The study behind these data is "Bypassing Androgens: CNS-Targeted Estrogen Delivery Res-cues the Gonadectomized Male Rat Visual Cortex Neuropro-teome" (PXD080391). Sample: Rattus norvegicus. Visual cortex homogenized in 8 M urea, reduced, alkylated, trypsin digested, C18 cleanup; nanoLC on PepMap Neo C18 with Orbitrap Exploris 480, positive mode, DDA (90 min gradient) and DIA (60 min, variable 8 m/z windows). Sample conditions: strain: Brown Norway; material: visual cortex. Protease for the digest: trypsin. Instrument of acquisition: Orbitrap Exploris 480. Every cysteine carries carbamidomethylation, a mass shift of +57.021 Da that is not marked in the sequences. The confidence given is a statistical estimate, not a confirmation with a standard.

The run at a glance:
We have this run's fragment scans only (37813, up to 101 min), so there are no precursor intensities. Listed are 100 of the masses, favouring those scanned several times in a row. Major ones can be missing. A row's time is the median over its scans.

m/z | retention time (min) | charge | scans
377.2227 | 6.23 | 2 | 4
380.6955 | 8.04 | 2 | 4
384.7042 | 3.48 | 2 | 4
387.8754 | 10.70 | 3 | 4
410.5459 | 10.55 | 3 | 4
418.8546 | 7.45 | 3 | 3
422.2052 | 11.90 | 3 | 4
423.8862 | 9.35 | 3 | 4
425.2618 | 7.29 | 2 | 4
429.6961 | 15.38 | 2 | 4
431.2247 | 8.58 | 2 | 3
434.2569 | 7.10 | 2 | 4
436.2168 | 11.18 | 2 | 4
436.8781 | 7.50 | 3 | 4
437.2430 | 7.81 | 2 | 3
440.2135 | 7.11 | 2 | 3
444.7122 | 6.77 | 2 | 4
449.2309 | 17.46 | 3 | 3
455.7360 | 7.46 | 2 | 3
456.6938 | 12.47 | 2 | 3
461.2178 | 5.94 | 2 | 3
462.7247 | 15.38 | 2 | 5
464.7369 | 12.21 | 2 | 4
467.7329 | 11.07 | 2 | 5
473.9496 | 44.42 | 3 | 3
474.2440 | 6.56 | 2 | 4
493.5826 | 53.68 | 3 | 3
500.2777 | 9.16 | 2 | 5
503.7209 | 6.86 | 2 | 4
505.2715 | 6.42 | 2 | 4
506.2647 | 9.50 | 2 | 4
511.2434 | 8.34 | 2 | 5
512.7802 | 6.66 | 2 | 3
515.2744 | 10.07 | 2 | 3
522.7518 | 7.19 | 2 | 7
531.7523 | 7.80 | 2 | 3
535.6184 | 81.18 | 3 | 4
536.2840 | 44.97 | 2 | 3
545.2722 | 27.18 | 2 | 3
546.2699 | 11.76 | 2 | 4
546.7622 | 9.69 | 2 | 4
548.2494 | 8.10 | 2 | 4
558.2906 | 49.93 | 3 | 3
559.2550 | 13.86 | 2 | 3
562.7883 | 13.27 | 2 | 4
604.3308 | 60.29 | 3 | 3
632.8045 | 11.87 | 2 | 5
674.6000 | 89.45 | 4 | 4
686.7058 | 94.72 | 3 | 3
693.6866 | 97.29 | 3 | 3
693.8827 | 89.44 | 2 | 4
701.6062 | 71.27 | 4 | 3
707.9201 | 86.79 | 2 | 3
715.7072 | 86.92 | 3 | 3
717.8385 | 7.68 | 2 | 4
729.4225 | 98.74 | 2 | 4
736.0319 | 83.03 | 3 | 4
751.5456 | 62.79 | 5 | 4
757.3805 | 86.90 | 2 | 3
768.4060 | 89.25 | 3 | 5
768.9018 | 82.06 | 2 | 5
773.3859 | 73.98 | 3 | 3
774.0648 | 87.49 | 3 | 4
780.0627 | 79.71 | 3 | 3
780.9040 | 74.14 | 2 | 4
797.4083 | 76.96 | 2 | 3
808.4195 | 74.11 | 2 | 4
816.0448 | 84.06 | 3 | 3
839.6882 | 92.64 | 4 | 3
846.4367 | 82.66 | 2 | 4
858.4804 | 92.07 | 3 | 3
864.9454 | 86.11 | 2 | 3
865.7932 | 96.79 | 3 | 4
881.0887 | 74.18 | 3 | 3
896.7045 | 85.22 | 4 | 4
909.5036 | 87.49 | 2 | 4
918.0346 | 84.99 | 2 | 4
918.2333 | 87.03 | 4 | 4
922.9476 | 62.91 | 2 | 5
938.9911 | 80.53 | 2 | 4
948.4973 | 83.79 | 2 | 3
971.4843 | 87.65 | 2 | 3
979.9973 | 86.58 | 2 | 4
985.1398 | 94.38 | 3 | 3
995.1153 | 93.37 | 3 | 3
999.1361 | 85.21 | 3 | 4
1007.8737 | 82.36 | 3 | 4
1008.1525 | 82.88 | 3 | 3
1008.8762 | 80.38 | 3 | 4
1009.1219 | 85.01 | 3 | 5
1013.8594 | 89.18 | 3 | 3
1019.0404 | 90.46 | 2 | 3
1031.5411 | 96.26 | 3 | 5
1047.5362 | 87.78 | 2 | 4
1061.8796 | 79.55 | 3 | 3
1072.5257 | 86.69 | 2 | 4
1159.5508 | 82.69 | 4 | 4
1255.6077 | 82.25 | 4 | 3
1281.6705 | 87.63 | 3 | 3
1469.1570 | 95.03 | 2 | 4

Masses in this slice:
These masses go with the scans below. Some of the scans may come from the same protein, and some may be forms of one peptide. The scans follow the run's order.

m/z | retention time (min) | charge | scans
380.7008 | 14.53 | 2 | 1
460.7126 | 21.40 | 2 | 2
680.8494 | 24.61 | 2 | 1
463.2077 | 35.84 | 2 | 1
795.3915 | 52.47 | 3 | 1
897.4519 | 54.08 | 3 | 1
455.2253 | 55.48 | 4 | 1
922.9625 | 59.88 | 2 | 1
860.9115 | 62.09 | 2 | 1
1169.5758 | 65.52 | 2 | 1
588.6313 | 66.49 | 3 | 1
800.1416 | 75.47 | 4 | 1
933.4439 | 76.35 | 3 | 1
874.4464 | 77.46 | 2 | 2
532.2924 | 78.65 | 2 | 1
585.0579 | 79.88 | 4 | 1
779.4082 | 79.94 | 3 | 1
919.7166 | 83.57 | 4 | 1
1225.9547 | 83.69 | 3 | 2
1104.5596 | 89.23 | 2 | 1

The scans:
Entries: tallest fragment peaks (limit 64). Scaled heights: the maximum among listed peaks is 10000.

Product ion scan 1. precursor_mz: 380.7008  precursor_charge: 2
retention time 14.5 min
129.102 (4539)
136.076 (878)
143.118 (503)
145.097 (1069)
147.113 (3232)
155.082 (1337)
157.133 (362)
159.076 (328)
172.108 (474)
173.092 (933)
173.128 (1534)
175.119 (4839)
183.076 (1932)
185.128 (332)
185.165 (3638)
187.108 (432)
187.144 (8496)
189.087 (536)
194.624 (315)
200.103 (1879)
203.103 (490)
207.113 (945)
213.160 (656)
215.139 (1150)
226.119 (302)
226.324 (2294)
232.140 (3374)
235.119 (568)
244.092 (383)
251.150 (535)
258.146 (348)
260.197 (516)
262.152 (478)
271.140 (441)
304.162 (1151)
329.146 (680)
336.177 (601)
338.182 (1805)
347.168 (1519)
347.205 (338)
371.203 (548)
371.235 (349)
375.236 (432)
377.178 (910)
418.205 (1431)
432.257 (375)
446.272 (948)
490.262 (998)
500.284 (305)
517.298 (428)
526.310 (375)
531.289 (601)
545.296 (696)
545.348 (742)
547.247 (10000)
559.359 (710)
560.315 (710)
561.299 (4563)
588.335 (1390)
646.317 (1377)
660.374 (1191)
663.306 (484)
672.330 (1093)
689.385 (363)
Assigned peaks: 172.108 [a2], 175.119 [y1], 183.076 [b2-NH3], 200.103 [b2], 271.140 [b3], 336.177 [y6-H2O++], 377.178 [y3], 490.262 [y4], 561.299 [y5], 672.330 [y6-NH3]
Interpretation: AQALSDR
Confidence: 85%
Lower-ranked matches: none close

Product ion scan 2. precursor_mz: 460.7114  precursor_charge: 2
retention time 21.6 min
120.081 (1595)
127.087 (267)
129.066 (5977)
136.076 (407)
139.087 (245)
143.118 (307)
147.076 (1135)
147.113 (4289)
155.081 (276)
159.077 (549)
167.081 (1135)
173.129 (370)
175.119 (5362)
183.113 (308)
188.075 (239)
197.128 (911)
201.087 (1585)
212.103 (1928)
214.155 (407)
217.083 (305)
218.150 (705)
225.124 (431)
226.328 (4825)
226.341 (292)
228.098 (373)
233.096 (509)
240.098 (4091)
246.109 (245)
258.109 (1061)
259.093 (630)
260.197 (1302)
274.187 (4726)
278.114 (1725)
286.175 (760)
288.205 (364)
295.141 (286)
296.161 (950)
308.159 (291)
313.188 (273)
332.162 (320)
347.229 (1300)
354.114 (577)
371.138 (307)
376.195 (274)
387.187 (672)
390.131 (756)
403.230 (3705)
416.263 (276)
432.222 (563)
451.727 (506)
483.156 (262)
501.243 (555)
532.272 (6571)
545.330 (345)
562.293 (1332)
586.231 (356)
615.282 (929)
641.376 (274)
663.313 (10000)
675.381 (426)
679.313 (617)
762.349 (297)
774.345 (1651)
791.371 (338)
Assigned peaks: 175.119 [y1], 240.098 [b2-H2O], 258.109 [b2], 259.093 [internal EE], 274.187 [y2], 332.162 [y5++], 371.138 [b3-H2O], 387.187 [y6-H2O++], 390.131 [internal MEE], 403.230 [y3], 532.272 [y4], 663.313 [y5], 774.345 [y6-NH3], 791.371 [y6]
Interpretation: EQMEEVR
Confidence: 95%
Lower-ranked matches: none close

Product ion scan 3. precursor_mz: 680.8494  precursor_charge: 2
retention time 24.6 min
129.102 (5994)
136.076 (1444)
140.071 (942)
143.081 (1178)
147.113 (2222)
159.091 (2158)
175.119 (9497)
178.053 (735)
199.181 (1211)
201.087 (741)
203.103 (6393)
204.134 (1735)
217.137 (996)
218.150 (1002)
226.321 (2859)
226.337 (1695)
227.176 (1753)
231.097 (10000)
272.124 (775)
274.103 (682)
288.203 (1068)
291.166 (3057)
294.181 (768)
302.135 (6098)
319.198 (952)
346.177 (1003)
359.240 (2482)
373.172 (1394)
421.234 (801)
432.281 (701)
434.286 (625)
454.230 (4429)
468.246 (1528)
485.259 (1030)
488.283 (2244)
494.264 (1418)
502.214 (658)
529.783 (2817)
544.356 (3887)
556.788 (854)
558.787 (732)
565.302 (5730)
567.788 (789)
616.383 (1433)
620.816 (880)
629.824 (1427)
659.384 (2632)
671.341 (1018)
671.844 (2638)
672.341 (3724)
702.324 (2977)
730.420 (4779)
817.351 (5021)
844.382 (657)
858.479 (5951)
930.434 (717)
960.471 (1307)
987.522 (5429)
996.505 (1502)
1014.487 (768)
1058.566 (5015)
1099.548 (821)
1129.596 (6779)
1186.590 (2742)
Assigned peaks: 175.119 [y1], 217.137 [a2], 544.356 [y4], 558.787 [y9++], 659.384 [y5], 671.844 [prec-H2O++], 672.341 [prec-NH3++], 702.324 [b6], 817.351 [b7], 930.434 [b8], 960.471 [y8], 1099.548 [y9-NH3], 1186.590 [b10]
Interpretation: LMRDADDLQKR
Confidence: 90%
Lower-ranked matches: none close

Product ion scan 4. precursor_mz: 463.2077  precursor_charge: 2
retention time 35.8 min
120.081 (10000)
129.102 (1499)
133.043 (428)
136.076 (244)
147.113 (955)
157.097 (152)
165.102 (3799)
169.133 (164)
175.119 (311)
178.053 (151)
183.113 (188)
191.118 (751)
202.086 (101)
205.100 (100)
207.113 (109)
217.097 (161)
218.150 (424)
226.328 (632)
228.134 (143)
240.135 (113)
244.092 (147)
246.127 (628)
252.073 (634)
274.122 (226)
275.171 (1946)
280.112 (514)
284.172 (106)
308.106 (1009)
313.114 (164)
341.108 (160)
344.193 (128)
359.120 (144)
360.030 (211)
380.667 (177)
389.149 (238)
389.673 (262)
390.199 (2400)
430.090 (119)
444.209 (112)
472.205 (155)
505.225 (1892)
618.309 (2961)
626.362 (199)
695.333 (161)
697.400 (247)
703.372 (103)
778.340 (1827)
Assigned peaks: 120.081 [Imm-F], 129.102 [y1-H2O], 147.113 [y1], 244.092 [internal NE], 274.122 [internal AAM], 380.667 [y7-H2O++], 389.149 [internal DAAM], 389.673 [y7++], 390.199 [y3], 778.340 [y7]
Interpretation: FDAAMNEK
Confidence: 70%
Lower-ranked matches: none close

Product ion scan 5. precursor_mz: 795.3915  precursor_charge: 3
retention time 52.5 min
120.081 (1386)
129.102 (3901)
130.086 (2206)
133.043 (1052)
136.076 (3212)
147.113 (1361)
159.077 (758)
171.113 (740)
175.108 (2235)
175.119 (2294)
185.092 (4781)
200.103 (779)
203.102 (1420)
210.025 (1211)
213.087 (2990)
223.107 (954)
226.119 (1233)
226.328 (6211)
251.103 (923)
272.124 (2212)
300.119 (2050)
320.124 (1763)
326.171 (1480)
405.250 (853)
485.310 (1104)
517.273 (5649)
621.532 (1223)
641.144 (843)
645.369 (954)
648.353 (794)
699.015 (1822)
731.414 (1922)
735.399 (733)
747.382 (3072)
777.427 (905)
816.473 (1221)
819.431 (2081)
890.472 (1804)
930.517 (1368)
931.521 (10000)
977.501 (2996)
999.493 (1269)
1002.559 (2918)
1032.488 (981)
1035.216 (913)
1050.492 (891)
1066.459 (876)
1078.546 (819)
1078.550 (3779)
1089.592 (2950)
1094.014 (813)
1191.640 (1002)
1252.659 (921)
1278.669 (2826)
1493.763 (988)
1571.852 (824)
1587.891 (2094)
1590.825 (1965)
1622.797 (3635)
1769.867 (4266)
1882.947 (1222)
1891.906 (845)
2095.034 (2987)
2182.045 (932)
Assigned peaks: 120.081 [Imm-F], 159.077 [internal SA], 175.108 [a2], 175.119 [y1], 185.092 [b2-H2O], 203.102 [b2], 213.087 [internal PD], 272.124 [b3-H2O], 300.119 [internal SPD], 326.171 [internal PDL], 517.273 [y5], 645.369 [y6], 699.015 [y20+++], 747.382 [y15++], 819.431 [y8], 890.472 [y9], 977.501 [y10], 999.493 [y19++], 1078.550 [y11], 1191.640 [y12], 1278.669 [y13], 1493.763 [y15], 1622.797 [y16], 1769.867 [y17], 1882.947 [y18], 2095.034 [y20], 2182.045 [y21]
Interpretation: TTSPDLFESQSLTSASSKPSSAR
Confidence: 99%
Lower-ranked matches: none close

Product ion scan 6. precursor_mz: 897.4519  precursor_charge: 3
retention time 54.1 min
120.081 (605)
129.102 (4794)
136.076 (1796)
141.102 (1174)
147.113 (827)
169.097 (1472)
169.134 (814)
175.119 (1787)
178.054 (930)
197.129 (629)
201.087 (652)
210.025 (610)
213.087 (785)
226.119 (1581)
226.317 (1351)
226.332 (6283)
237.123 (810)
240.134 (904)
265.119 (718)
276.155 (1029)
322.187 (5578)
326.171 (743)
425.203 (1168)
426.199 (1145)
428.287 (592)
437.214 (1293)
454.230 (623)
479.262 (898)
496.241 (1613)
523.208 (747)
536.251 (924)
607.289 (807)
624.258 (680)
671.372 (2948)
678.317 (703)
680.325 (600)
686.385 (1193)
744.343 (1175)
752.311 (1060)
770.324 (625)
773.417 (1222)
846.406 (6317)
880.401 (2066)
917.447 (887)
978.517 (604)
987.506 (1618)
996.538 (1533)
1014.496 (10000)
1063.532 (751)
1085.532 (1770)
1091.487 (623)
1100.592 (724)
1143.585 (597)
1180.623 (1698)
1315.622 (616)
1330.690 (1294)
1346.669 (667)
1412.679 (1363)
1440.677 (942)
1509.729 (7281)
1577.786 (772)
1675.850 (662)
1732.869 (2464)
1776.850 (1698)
Assigned peaks: 175.119 [y1], 240.134 [internal APA], 326.171 [internal PDL], 425.203 [internal PPTE], 454.230 [b5-NH3], 496.241 [internal PPTEA], 671.372 [b7], 678.317 [y6], 846.406 [y8], 917.447 [y9], 978.517 [b10-H2O], 996.538 [b10], 1014.496 [y10], 1085.532 [y11], 1180.623 [b12], 1315.622 [y13], 1412.679 [y14], 1509.729 [y15], 1675.850 [b17]
Interpretation: AKAAETVPDLPSPPTEAPAPASNTSNR isolated at M+1
Confidence: 90%
Lower-ranked matches: none close

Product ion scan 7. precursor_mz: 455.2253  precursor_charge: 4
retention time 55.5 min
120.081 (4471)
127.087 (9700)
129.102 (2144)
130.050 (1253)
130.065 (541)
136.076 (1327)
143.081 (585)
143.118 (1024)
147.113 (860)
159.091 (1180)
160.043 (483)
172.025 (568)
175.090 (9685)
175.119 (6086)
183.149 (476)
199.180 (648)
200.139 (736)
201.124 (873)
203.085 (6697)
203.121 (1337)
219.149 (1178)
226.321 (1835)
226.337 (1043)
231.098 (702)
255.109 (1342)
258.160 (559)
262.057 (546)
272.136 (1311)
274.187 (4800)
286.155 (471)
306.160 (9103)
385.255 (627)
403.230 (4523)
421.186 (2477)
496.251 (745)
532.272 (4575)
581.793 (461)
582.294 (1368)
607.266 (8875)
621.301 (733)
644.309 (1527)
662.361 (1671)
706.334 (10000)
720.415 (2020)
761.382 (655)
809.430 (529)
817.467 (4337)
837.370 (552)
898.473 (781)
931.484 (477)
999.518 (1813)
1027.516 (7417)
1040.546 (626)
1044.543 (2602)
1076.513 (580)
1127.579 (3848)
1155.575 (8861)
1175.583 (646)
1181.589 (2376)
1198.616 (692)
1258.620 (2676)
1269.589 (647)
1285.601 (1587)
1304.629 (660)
Against scan 2, this peptide measures about 897.46 Da heavier. Recurring here: that scan's y1, y2, y3 and y4. Moved by the same mass: scan 2's b2 to 1155.575 (b9 here).
Assigned peaks: 175.119 [y1], 255.109 [b2-NH3], 272.136 [b2], 274.187 [y2], 403.230 [y3], 496.251 [b4-H2O], 532.272 [y4], 644.309 [y10-NH3++], 898.473 [b7], 999.518 [a8], 1027.516 [b8], 1076.513 [y8], 1127.579 [a9], 1155.575 [b9], 1175.583 [y9], 1269.589 [b10-NH3], 1304.629 [y10]
Interpretation: DRLEEVREQMEEVR
Confidence: 99%
Lower-ranked matches: none close
Looks chimeric with: AMVWDMR (2+), giving 203.085 [b2], 306.160 [y2], 421.186 [y3], 607.266 [y4], 706.334 [y5], 837.370 [y6]

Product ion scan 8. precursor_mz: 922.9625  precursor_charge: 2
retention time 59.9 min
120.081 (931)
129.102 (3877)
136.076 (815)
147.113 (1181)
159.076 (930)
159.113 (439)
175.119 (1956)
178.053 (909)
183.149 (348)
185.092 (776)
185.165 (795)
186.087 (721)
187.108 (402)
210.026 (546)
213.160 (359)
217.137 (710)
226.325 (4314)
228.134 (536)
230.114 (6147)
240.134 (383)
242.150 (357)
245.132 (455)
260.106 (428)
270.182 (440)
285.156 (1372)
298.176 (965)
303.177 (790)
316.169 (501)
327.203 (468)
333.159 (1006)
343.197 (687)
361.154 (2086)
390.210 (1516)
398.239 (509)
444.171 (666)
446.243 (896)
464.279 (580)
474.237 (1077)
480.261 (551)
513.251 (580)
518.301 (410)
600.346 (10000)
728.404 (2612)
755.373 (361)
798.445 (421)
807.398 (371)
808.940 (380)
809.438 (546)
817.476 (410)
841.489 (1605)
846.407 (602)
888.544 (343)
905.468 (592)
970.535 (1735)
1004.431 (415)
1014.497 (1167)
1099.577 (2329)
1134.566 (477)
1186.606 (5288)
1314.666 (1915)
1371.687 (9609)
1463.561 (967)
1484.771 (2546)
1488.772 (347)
Assigned peaks: 159.076 [b2], 175.119 [y1], 186.087 [internal GQ], 217.137 [internal ML-CO], 230.114 [b3], 242.150 [internal LQ], 245.132 [internal ML], 260.106 [internal GAM], 298.176 [internal PLS], 303.177 [y2], 316.169 [internal AML], 333.159 [a4], 361.154 [b4], 390.210 [y3], 446.243 [a5], 474.237 [b5], 513.251 [b6-H2O], 600.346 [y5], 728.404 [y6], 841.489 [y7], 970.535 [y8], 1004.431 [b10], 1099.577 [y9], 1186.606 [y10], 1314.666 [y11], 1371.687 [y12], 1484.771 [y13]
Interpretation: TGAMLGQSEELQPLSQR
Confidence: 99%
Lower-ranked matches: none close

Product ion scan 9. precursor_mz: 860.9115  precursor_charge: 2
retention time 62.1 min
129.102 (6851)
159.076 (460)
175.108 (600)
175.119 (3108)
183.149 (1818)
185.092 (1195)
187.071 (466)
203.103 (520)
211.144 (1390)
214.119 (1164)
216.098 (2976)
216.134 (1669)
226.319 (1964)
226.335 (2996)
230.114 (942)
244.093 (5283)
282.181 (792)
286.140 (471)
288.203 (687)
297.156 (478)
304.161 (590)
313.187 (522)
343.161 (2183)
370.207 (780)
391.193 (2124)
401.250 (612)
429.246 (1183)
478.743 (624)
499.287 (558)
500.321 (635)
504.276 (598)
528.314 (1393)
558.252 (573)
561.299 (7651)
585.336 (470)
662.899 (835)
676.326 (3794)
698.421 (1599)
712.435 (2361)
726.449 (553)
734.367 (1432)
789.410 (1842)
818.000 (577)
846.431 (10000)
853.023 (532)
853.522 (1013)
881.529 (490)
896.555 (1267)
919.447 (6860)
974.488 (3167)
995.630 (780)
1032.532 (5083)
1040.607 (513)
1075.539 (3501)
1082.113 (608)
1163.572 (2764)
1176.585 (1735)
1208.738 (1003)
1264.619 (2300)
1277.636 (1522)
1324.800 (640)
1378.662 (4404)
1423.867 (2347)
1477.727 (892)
Assigned peaks: 175.119 [y1], 216.098 [a2], 244.093 [b2], 288.203 [y2], 343.161 [b3], 558.252 [b5], 734.367 [y6], 919.447 [y8], 1032.532 [y9], 1163.572 [y10], 1264.619 [y11], 1378.662 [y12], 1477.727 [y13]
Interpretation: NEVNTMLGQSTEELR
Confidence: 99%
Lower-ranked matches: none close

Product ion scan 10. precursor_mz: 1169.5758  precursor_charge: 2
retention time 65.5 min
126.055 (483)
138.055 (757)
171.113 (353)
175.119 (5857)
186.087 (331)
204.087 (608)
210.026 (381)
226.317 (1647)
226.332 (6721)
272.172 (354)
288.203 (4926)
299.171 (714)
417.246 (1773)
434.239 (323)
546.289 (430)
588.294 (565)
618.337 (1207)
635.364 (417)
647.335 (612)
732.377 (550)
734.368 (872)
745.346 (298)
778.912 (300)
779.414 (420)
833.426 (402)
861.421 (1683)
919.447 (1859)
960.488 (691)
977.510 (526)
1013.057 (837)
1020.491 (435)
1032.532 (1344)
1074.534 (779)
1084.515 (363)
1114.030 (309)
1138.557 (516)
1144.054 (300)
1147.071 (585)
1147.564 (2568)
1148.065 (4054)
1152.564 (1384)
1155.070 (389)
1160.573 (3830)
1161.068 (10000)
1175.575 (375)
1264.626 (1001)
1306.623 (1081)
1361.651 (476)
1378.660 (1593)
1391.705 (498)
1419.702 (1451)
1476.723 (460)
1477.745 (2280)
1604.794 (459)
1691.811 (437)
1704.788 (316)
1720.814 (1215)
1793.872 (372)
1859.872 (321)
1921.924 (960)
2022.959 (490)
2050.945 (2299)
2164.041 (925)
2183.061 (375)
Against scan 9, the neutral mass is about 617.33 Da heavier. Recurring here: scan 9's y1, y2, y6, y8, y9, y11, y12 and y13. Moved by the same mass: that scan's b2 to 861.421 (b7 here), b3 to 960.488 (b8 here), b5 to 1175.575 (b10 here).
Assigned peaks: 171.113 [b2], 175.119 [y1], 186.087 [internal GQ], 288.203 [y2], 299.171 [b3], 417.246 [y3], 546.289 [y4], 588.294 [b10++], 618.337 [b5], 647.335 [y5], 732.377 [b6], 734.368 [y6], 833.426 [a7], 861.421 [b7], 919.447 [y8], 960.488 [b8], 1020.491 [y17++], 1032.532 [y9], 1074.534 [b9], 1084.515 [y18++], 1160.573 [prec-H2O++], 1161.068 [prec-NH3++], 1175.575 [b10], 1264.626 [y11], 1306.623 [b11], 1361.651 [y12-NH3], 1378.660 [y12], 1391.705 [a12], 1419.702 [b12], 1476.723 [b13], 1477.745 [y13], 1604.794 [b14], 1691.811 [b15], 1720.814 [y15], 1859.872 [y16-NH3], 1921.924 [b17], 2022.959 [y17-NH3], 2050.945 [b18], 2164.041 [b19]
Interpretation: LGQYRNEVNTMLGQSTEELR
Confidence: 99%
Lower-ranked matches: none close

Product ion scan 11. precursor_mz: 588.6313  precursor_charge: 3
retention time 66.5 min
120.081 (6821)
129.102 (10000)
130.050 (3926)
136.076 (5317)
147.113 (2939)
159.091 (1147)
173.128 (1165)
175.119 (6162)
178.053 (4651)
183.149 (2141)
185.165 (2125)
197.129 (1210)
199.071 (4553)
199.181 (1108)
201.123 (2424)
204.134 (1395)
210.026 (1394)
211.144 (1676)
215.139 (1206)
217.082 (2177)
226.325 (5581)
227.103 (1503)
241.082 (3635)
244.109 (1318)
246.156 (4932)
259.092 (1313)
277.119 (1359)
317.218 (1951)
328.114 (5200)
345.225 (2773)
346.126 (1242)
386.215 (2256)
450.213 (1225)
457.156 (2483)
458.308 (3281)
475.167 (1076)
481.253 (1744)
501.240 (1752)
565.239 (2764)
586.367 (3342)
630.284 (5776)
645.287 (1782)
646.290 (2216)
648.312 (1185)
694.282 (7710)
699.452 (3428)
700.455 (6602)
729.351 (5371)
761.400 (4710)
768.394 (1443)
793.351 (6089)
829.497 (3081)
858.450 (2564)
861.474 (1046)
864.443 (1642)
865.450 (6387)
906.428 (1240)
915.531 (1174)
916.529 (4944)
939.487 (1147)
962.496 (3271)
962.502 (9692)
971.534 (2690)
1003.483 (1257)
Assigned peaks: 120.081 [Imm-F], 159.091 [Imm-W], 175.119 [y1], 386.215 [y3-CH4SO], 450.213 [y3], 501.240 [y4-CH4SO], 565.239 [y4], 630.284 [y5-CH4SO], 694.282 [y5], 729.351 [y6-CH4SO], 761.400 [b6], 793.351 [y6], 858.450 [b7], 906.428 [y7], 939.487 [y8-CH4SO], 971.534 [b8], 1003.483 [y8]
Interpretation: IKGWFEPLVEDM(+15.99)QR
Confidence: 99%
Lower-ranked matches: none close

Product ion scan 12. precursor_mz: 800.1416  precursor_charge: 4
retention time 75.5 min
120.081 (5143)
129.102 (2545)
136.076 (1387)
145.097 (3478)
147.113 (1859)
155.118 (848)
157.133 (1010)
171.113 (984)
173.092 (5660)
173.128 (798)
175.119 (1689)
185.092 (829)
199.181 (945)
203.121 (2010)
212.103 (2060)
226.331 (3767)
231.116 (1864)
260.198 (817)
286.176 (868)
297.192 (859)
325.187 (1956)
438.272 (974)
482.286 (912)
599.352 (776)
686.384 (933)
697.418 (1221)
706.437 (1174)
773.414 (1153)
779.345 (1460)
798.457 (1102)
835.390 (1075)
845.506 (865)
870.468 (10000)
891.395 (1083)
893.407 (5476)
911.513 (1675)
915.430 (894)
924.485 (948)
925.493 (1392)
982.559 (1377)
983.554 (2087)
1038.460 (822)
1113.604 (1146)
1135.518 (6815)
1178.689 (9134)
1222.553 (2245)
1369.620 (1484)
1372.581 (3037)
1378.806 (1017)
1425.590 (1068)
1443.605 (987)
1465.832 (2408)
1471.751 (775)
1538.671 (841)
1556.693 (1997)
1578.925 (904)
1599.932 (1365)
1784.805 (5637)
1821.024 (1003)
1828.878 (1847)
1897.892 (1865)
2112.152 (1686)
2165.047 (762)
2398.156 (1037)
Assigned peaks: 129.102 [y1-H2O], 147.113 [y1], 325.187 [internal GPVA], 599.352 [y6], 686.384 [y7], 773.414 [y8], 835.390 [b15++], 870.468 [y9], 983.554 [y10], 1425.590 [b13-H2O], 1443.605 [b13], 1538.671 [b14-H2O], 1556.693 [b14], 1784.805 [b16], 1897.892 [b17]
Interpretation: ACCKPGSHSQQTTLLDLMDALPSSGPVAQK
Confidence: 90%
Lower-ranked matches: none close
Looks chimeric with: TAIGSFNGALSTVPVHNLGTTVIK (3+), giving 173.092 [b2], 260.198 [y2], 286.176 [b3], 845.506 [y8], 1178.689 [y11], 1378.806 [y13], 1465.832 [y14], 1578.925 [y15], 1821.024 [y18], 2112.152 [y21]

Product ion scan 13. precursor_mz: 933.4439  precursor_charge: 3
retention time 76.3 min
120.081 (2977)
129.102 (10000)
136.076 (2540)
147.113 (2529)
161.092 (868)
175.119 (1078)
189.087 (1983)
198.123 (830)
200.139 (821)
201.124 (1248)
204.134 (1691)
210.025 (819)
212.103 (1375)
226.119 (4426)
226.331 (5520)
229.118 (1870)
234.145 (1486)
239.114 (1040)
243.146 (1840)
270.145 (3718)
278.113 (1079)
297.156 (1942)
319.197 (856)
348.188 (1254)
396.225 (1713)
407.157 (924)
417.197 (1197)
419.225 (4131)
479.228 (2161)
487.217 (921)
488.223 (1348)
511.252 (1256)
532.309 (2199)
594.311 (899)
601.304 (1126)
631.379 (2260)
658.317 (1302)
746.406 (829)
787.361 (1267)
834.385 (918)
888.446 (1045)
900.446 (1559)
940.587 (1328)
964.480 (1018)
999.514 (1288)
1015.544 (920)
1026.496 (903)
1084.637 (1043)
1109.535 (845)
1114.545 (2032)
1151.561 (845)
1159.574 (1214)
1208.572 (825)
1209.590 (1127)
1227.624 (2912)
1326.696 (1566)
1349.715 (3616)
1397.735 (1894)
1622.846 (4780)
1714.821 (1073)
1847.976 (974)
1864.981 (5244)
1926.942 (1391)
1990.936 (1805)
Assigned peaks: nothing assigned
Interpretation: unidentified

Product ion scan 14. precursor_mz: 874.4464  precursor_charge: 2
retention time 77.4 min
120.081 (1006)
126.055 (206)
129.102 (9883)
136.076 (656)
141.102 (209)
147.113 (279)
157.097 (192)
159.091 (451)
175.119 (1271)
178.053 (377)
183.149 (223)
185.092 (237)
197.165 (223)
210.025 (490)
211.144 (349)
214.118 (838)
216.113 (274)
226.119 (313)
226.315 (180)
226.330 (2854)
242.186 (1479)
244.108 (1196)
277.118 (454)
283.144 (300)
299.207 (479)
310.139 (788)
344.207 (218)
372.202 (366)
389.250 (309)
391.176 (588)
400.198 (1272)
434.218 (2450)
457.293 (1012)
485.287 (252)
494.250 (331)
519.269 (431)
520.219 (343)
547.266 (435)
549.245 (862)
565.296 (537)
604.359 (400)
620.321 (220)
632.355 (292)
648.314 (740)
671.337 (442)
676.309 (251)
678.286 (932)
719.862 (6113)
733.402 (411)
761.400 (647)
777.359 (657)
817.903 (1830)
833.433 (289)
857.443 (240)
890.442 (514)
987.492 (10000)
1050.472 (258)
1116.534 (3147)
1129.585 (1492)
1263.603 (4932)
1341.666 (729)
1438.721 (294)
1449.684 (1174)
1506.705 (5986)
Against scan 11, this peptide measures about 15.99 Da lighter. The peaks in common include that scan's b6 and y1. Shifted by that mass: that scan's y3 to 434.218, y4 to 549.245, y5 to 678.286, y6 to 777.359, y7 to 890.442.
Assigned peaks: 120.081 [Imm-F], 159.091 [Imm-W], 175.119 [y1], 183.149 [internal PL-CO], 211.144 [internal PL], 216.113 [internal GW-CO], 242.186 [b2], 244.108 [internal GW], 277.118 [internal FE], 299.207 [b3], 372.202 [internal KGW], 391.176 [internal GWF], 434.218 [y3], 457.293 [a4], 485.287 [b4], 494.250 [y8++], 519.269 [internal KGWF], 520.219 [internal GWFE], 549.245 [y4], 604.359 [a5], 632.355 [b5], 678.286 [y5], 733.402 [a6], 761.400 [b6], 777.359 [y6], 817.903 [y13++], 890.442 [y7], 987.492 [y8], 1116.534 [y9], 1263.603 [y10], 1449.684 [y11], 1506.705 [y12]
Interpretation: IKGWFEPLVEDMQR
Confidence: 99%
Lower-ranked matches: none close

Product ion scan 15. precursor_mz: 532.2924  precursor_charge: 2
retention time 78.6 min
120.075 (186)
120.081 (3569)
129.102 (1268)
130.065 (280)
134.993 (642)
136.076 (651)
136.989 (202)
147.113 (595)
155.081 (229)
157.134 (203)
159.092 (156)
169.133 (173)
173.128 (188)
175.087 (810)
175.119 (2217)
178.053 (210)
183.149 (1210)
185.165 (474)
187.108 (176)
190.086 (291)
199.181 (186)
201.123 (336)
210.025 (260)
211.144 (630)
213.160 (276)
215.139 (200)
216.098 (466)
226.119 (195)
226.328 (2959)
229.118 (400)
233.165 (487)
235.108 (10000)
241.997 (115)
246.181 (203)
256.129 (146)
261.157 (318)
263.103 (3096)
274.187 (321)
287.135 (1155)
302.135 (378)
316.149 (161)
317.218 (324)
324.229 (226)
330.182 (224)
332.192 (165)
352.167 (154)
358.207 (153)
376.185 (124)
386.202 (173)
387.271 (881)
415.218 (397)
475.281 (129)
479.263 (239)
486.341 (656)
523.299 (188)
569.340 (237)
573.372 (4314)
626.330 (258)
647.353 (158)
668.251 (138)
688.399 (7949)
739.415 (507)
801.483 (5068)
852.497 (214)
Assigned peaks: 120.081 [Imm-F], 175.119 [y1], 185.165 [internal VL-CO], 187.108 [internal SV], 201.123 [internal ID-CO], 213.160 [internal VL], 229.118 [internal ID], 233.165 [internal FI-CO], 235.108 [a2], 261.157 [internal FI], 263.103 [b2], 274.187 [y2], 302.135 [internal DSV], 316.149 [internal IDS], 376.185 [b3], 387.271 [y3], 415.218 [internal IDSV], 486.341 [y4], 573.372 [y5], 688.399 [y6], 801.483 [y7]
Interpretation: DFIDSVLVR
Confidence: 99%
Lower-ranked matches: none close

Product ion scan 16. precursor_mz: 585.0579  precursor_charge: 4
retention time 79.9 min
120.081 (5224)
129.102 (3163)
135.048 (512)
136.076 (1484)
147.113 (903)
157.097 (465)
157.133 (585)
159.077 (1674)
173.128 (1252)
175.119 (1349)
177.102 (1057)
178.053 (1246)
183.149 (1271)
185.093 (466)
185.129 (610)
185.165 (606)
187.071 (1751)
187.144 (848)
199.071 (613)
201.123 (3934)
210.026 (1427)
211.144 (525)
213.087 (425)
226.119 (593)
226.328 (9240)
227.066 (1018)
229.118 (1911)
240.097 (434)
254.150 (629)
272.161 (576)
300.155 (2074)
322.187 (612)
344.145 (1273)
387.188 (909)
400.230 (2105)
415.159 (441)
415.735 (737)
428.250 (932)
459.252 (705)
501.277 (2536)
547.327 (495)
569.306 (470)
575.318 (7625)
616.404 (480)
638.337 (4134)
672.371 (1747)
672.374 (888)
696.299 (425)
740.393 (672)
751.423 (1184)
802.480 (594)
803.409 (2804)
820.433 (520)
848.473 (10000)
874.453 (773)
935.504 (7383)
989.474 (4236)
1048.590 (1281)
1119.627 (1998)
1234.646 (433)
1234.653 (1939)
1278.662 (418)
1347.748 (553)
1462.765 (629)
Assigned peaks: 120.081 [Imm-F], 157.097 [internal SP-CO], 157.133 [internal AL-CO], 159.077 [internal AD-CO], 173.128 [internal LS-CO], 175.119 [y1], 183.149 [internal PI-CO], 185.093 [internal SP], 185.129 [internal AL], 187.071 [internal AD], 201.123 [internal LS], 211.144 [internal PI], 226.119 [internal PQ], 229.118 [internal DL], 254.150 [internal ALS-H2O], 272.161 [internal ALS], 300.155 [internal GIE], 344.145 [internal DLD], 387.188 [internal DALS], 400.230 [y3], 415.735 [y7-H2O++], 428.250 [b4], 459.252 [y8-H2O++], 501.277 [y4], 547.327 [a5], 575.318 [b5], 638.337 [y5], 672.371 [b6], 751.423 [y6], 803.409 [b7], 848.473 [y7], 874.453 [b8], 935.504 [y8], 989.474 [b9], 1048.590 [y9], 1119.627 [y10], 1234.653 [y11], 1347.748 [y12], 1462.765 [y13]
Interpretation: KGIEFPMADLDALSPIHTPQR isolated at M+1
Confidence: 99%
Lower-ranked matches: none close

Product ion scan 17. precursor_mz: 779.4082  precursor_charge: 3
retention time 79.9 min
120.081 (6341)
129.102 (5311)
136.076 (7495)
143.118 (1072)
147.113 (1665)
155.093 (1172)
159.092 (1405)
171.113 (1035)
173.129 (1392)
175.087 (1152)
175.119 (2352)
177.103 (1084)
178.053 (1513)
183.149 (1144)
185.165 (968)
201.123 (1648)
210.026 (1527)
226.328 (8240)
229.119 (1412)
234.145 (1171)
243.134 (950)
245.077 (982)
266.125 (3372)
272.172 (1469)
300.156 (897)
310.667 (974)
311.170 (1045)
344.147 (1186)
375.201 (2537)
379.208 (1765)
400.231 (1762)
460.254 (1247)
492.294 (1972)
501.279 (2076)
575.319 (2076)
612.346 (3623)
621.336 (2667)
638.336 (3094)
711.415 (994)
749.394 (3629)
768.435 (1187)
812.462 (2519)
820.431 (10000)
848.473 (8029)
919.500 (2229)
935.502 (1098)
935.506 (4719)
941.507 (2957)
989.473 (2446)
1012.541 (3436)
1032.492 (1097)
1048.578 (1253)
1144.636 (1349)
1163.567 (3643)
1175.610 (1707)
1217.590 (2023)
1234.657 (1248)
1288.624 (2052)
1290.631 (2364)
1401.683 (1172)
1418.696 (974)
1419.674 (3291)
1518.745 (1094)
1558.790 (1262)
Assigned peaks: 120.081 [Imm-F], 175.119 [y1], 300.156 [internal GIE], 310.667 [y5-H2O++], 344.147 [internal DLD], 400.231 [y3], 501.279 [y4], 575.319 [b5], 638.336 [y5], 848.473 [y7], 935.506 [y8], 989.473 [b9], 1217.590 [b11], 1234.657 [y11], 1288.624 [b12]
Interpretation: KGIEFPMADLDALSPIHTPQR
Confidence: 99%
Lower-ranked matches: none close
Looks chimeric with: HQILEQAVEDYAETVHQLSK (3+), giving 147.113 [y1], 234.145 [y2], 266.125 [b2], 379.208 [b3], 492.294 [b4], 612.346 [y5], 621.336 [b5], 711.415 [y6], 749.394 [b6], 812.462 [y7], 820.431 [b7], 919.500 [b8], 941.507 [y8], 1012.541 [y9], 1163.567 [b10], 1175.610 [y10], 1290.631 [y11], 1419.674 [y12], 1518.745 [y13]

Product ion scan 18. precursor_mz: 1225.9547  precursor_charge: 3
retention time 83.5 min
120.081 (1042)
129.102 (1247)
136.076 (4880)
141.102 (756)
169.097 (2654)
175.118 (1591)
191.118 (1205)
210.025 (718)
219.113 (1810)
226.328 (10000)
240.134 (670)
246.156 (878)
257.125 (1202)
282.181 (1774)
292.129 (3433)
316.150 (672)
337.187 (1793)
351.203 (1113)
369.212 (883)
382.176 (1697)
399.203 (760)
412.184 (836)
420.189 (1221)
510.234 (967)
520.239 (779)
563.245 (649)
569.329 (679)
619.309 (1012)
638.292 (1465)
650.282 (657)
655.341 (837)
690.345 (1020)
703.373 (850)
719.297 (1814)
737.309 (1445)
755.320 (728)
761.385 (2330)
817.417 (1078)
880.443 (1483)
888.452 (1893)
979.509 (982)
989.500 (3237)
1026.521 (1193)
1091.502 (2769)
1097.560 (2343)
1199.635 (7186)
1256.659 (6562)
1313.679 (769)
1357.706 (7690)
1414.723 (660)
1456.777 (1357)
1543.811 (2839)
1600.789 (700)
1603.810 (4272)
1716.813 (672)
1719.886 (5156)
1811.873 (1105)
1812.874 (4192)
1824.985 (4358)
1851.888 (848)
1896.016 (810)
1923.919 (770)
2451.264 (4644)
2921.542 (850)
Assigned peaks: 136.076 [Imm-Y], 141.102 [internal PA-CO], 169.097 [internal PA], 175.118 [y1], 240.134 [internal PAA], 246.156 [y2], 282.181 [internal PAL], 337.187 [internal PPAA], 369.212 [internal PALS], 563.245 [b6-H2O], 569.329 [internal PALSVT], 650.282 [b7-H2O], 690.345 [internal PYSTLQ], 703.373 [y6], 737.309 [b8-H2O], 755.320 [b8], 817.417 [y7], 888.452 [y8], 989.500 [y9], 1091.502 [b12], 1199.635 [y11], 1256.659 [y12], 1357.706 [y13], 1456.777 [y14], 1543.811 [y15], 1824.985 [y18], 1851.888 [b19], 1896.016 [y19], 2921.542 [y29]
Interpretation: TTAGSYSSPPAAPYSTLQAPALSVTGPITANSEQIAR
Confidence: 90%
Lower-ranked matches: none close
Looks chimeric with: AFYQQPDADTIGYVASEEAFVK (2+), giving 219.113 [b2], 382.176 [b3], 510.234 [b4], 638.292 [b5], 880.443 [y8], 979.509 [y9], 1811.873 [y17]

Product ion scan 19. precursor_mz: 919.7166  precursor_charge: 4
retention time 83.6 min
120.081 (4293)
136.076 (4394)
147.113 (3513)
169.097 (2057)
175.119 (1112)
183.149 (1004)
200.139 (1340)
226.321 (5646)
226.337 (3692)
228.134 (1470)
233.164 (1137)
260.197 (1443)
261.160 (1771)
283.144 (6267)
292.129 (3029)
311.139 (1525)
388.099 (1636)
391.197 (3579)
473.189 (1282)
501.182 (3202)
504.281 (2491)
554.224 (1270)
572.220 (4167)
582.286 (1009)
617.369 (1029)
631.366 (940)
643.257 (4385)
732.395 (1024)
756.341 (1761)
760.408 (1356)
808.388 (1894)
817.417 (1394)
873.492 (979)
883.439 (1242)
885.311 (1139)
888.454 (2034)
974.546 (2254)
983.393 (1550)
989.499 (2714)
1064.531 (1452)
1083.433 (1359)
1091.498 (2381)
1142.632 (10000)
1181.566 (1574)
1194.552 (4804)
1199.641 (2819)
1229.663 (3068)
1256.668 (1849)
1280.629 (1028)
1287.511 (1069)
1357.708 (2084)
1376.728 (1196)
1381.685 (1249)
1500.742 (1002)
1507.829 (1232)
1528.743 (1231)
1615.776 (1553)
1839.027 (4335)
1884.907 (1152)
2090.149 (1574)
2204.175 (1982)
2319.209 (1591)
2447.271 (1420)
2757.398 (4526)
The same neutral mass as scan 18, in a different charge state and at about the same time. The peaks in common include that scan's b12, y1, y7, y8, y9, y11, y12 and y13.
Assigned peaks: 136.076 [Imm-Y], 175.119 [y1], 817.417 [y7], 888.454 [y8], 989.499 [y9], 1091.498 [b12], 1199.641 [y11], 1256.668 [y12], 1357.708 [y13]
Interpretation: TTAGSYSSPPAAPYSTLQAPALSVTGPITANSEQIAR
Confidence: 60%
Lower-ranked matches: none close
Looks chimeric with: FYQDLKDRDVTFSPATIEEELIK (3+), giving 147.113 [y1], 260.197 [y2], 311.139 [b2], 554.224 [b4], 631.366 [y5], 760.408 [y6], 873.492 [y7], 974.546 [y8], 1142.632 [y10], 1181.566 [b9], 1229.663 [y11], 1280.629 [b10], 1376.728 [y12], 1528.743 [b12], 1615.776 [b13], 1884.907 [b16], 2204.175 [y19], 2319.209 [y20], 2447.271 [y21]

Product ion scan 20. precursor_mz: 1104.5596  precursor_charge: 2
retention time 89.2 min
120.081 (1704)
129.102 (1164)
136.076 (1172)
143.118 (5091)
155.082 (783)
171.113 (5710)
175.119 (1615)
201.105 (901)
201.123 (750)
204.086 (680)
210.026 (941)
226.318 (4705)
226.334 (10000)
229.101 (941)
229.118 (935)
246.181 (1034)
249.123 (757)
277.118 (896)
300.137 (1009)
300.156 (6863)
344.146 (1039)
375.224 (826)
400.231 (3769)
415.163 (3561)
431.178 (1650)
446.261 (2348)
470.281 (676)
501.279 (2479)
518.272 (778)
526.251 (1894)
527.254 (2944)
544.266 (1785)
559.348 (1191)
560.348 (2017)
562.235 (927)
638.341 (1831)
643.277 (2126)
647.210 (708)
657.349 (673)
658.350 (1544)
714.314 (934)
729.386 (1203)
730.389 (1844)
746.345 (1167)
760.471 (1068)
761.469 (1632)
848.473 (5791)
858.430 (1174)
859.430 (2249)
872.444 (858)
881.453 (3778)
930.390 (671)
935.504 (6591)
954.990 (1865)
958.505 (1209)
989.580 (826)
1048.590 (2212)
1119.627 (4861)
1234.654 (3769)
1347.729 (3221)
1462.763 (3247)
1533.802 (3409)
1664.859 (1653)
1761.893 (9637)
Against scan 17, the neutral mass is about 128.10 Da lighter. The peaks in common include scan 17's y1, y3, y4, y5, y7, y8 and y11.
Assigned peaks: 120.081 [Imm-F], 143.118 [a2], 171.113 [b2], 175.119 [y1], 201.105 [internal PM-CO], 201.123 [internal LS], 229.101 [internal PM], 229.118 [internal DL], 249.123 [internal EF-CO], 277.118 [internal EF], 300.137 [internal PMA], 300.156 [b3], 344.146 [internal DLD], 400.231 [y3], 415.163 [internal PMAD], 501.279 [y4], 638.341 [y5], 643.277 [internal PMADLD], 848.473 [y7], 872.444 [y16-H2O++], 881.453 [y16++], 935.504 [y8], 954.990 [y17++], 1048.590 [y9], 1119.627 [y10], 1234.654 [y11], 1347.729 [y12], 1462.763 [y13], 1533.802 [y14], 1664.859 [y15], 1761.893 [y16]
Interpretation: GIEFPMADLDALSPIHTPQR
Confidence: 99%
Lower-ranked matches: none close

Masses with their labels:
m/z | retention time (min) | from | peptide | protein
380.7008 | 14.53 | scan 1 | AQALSDR | Apoe
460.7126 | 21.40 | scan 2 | EQMEEVR | Apoe
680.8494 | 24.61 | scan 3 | LMRDADDLQKR | Apoe
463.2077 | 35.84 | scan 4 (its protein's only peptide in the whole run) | FDAAMNEK (uncertain) | Dnah8, if the peptide is right (rests on one peptide)
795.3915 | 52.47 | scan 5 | TTSPDLFESQSLTSASSKPSSAR | Epn2
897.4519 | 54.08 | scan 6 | AKAAETVPDLPSPPTEAPAPASNTSNR isolated at M+1 | Tom1l2
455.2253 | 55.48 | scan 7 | DRLEEVREQMEEVR | Apoe
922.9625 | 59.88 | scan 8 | TGAMLGQSEELQPLSQR | Epn2
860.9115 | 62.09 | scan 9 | NEVNTMLGQSTEELR | Apoe
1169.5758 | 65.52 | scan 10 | LGQYRNEVNTMLGQSTEELR | Apoe
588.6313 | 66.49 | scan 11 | IKGWFEPLVEDM(+15.99)QR | Apoe
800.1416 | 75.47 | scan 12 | ACCKPGSHSQQTTLLDLMDALPSSGPVAQK | Epn2
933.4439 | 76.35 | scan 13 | unknown | -
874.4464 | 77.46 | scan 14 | IKGWFEPLVEDMQR | Apoe
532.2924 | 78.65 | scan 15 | DFIDSVLVR | Tom1l2
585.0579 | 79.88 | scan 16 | KGIEFPMADLDALSPIHTPQR isolated at M+1 | Tom1l2
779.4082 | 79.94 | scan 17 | KGIEFPMADLDALSPIHTPQR | Tom1l2
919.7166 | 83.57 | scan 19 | TTAGSYSSPPAAPYSTLQAPALSVTGPITANSEQIAR (uncertain) | Tom1l2, if the peptide is right
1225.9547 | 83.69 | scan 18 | TTAGSYSSPPAAPYSTLQAPALSVTGPITANSEQIAR | Tom1l2
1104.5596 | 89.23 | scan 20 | GIEFPMADLDALSPIHTPQR | Tom1l2

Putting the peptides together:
- Scans 1, 2, 3, 7, 9, 10, 11 and 14: 7 peptides of Apolipoprotein E (Apoe, P02650). These scans cover residues 125-144, 158-168, 217-223, 237-250 and 271-284 of its 312 residues.
- Scans 5, 8 and 12: 3 peptides of Epsin 2 (Epn2, F1LQ45). These scans cover residues 210-226, 339-368 and 498-520 of its 652 residues.
- Scans 6, 15, 16, 17, 18 and 20: 5 peptides of Target of myb1 like 2 membrane trafficking protein (Tom1l2, A0A8I5ZP70). These scans cover residues 93-101, 147-167, 187-223 and 489-515 of its 528 residues. Scan 19 may belong here too.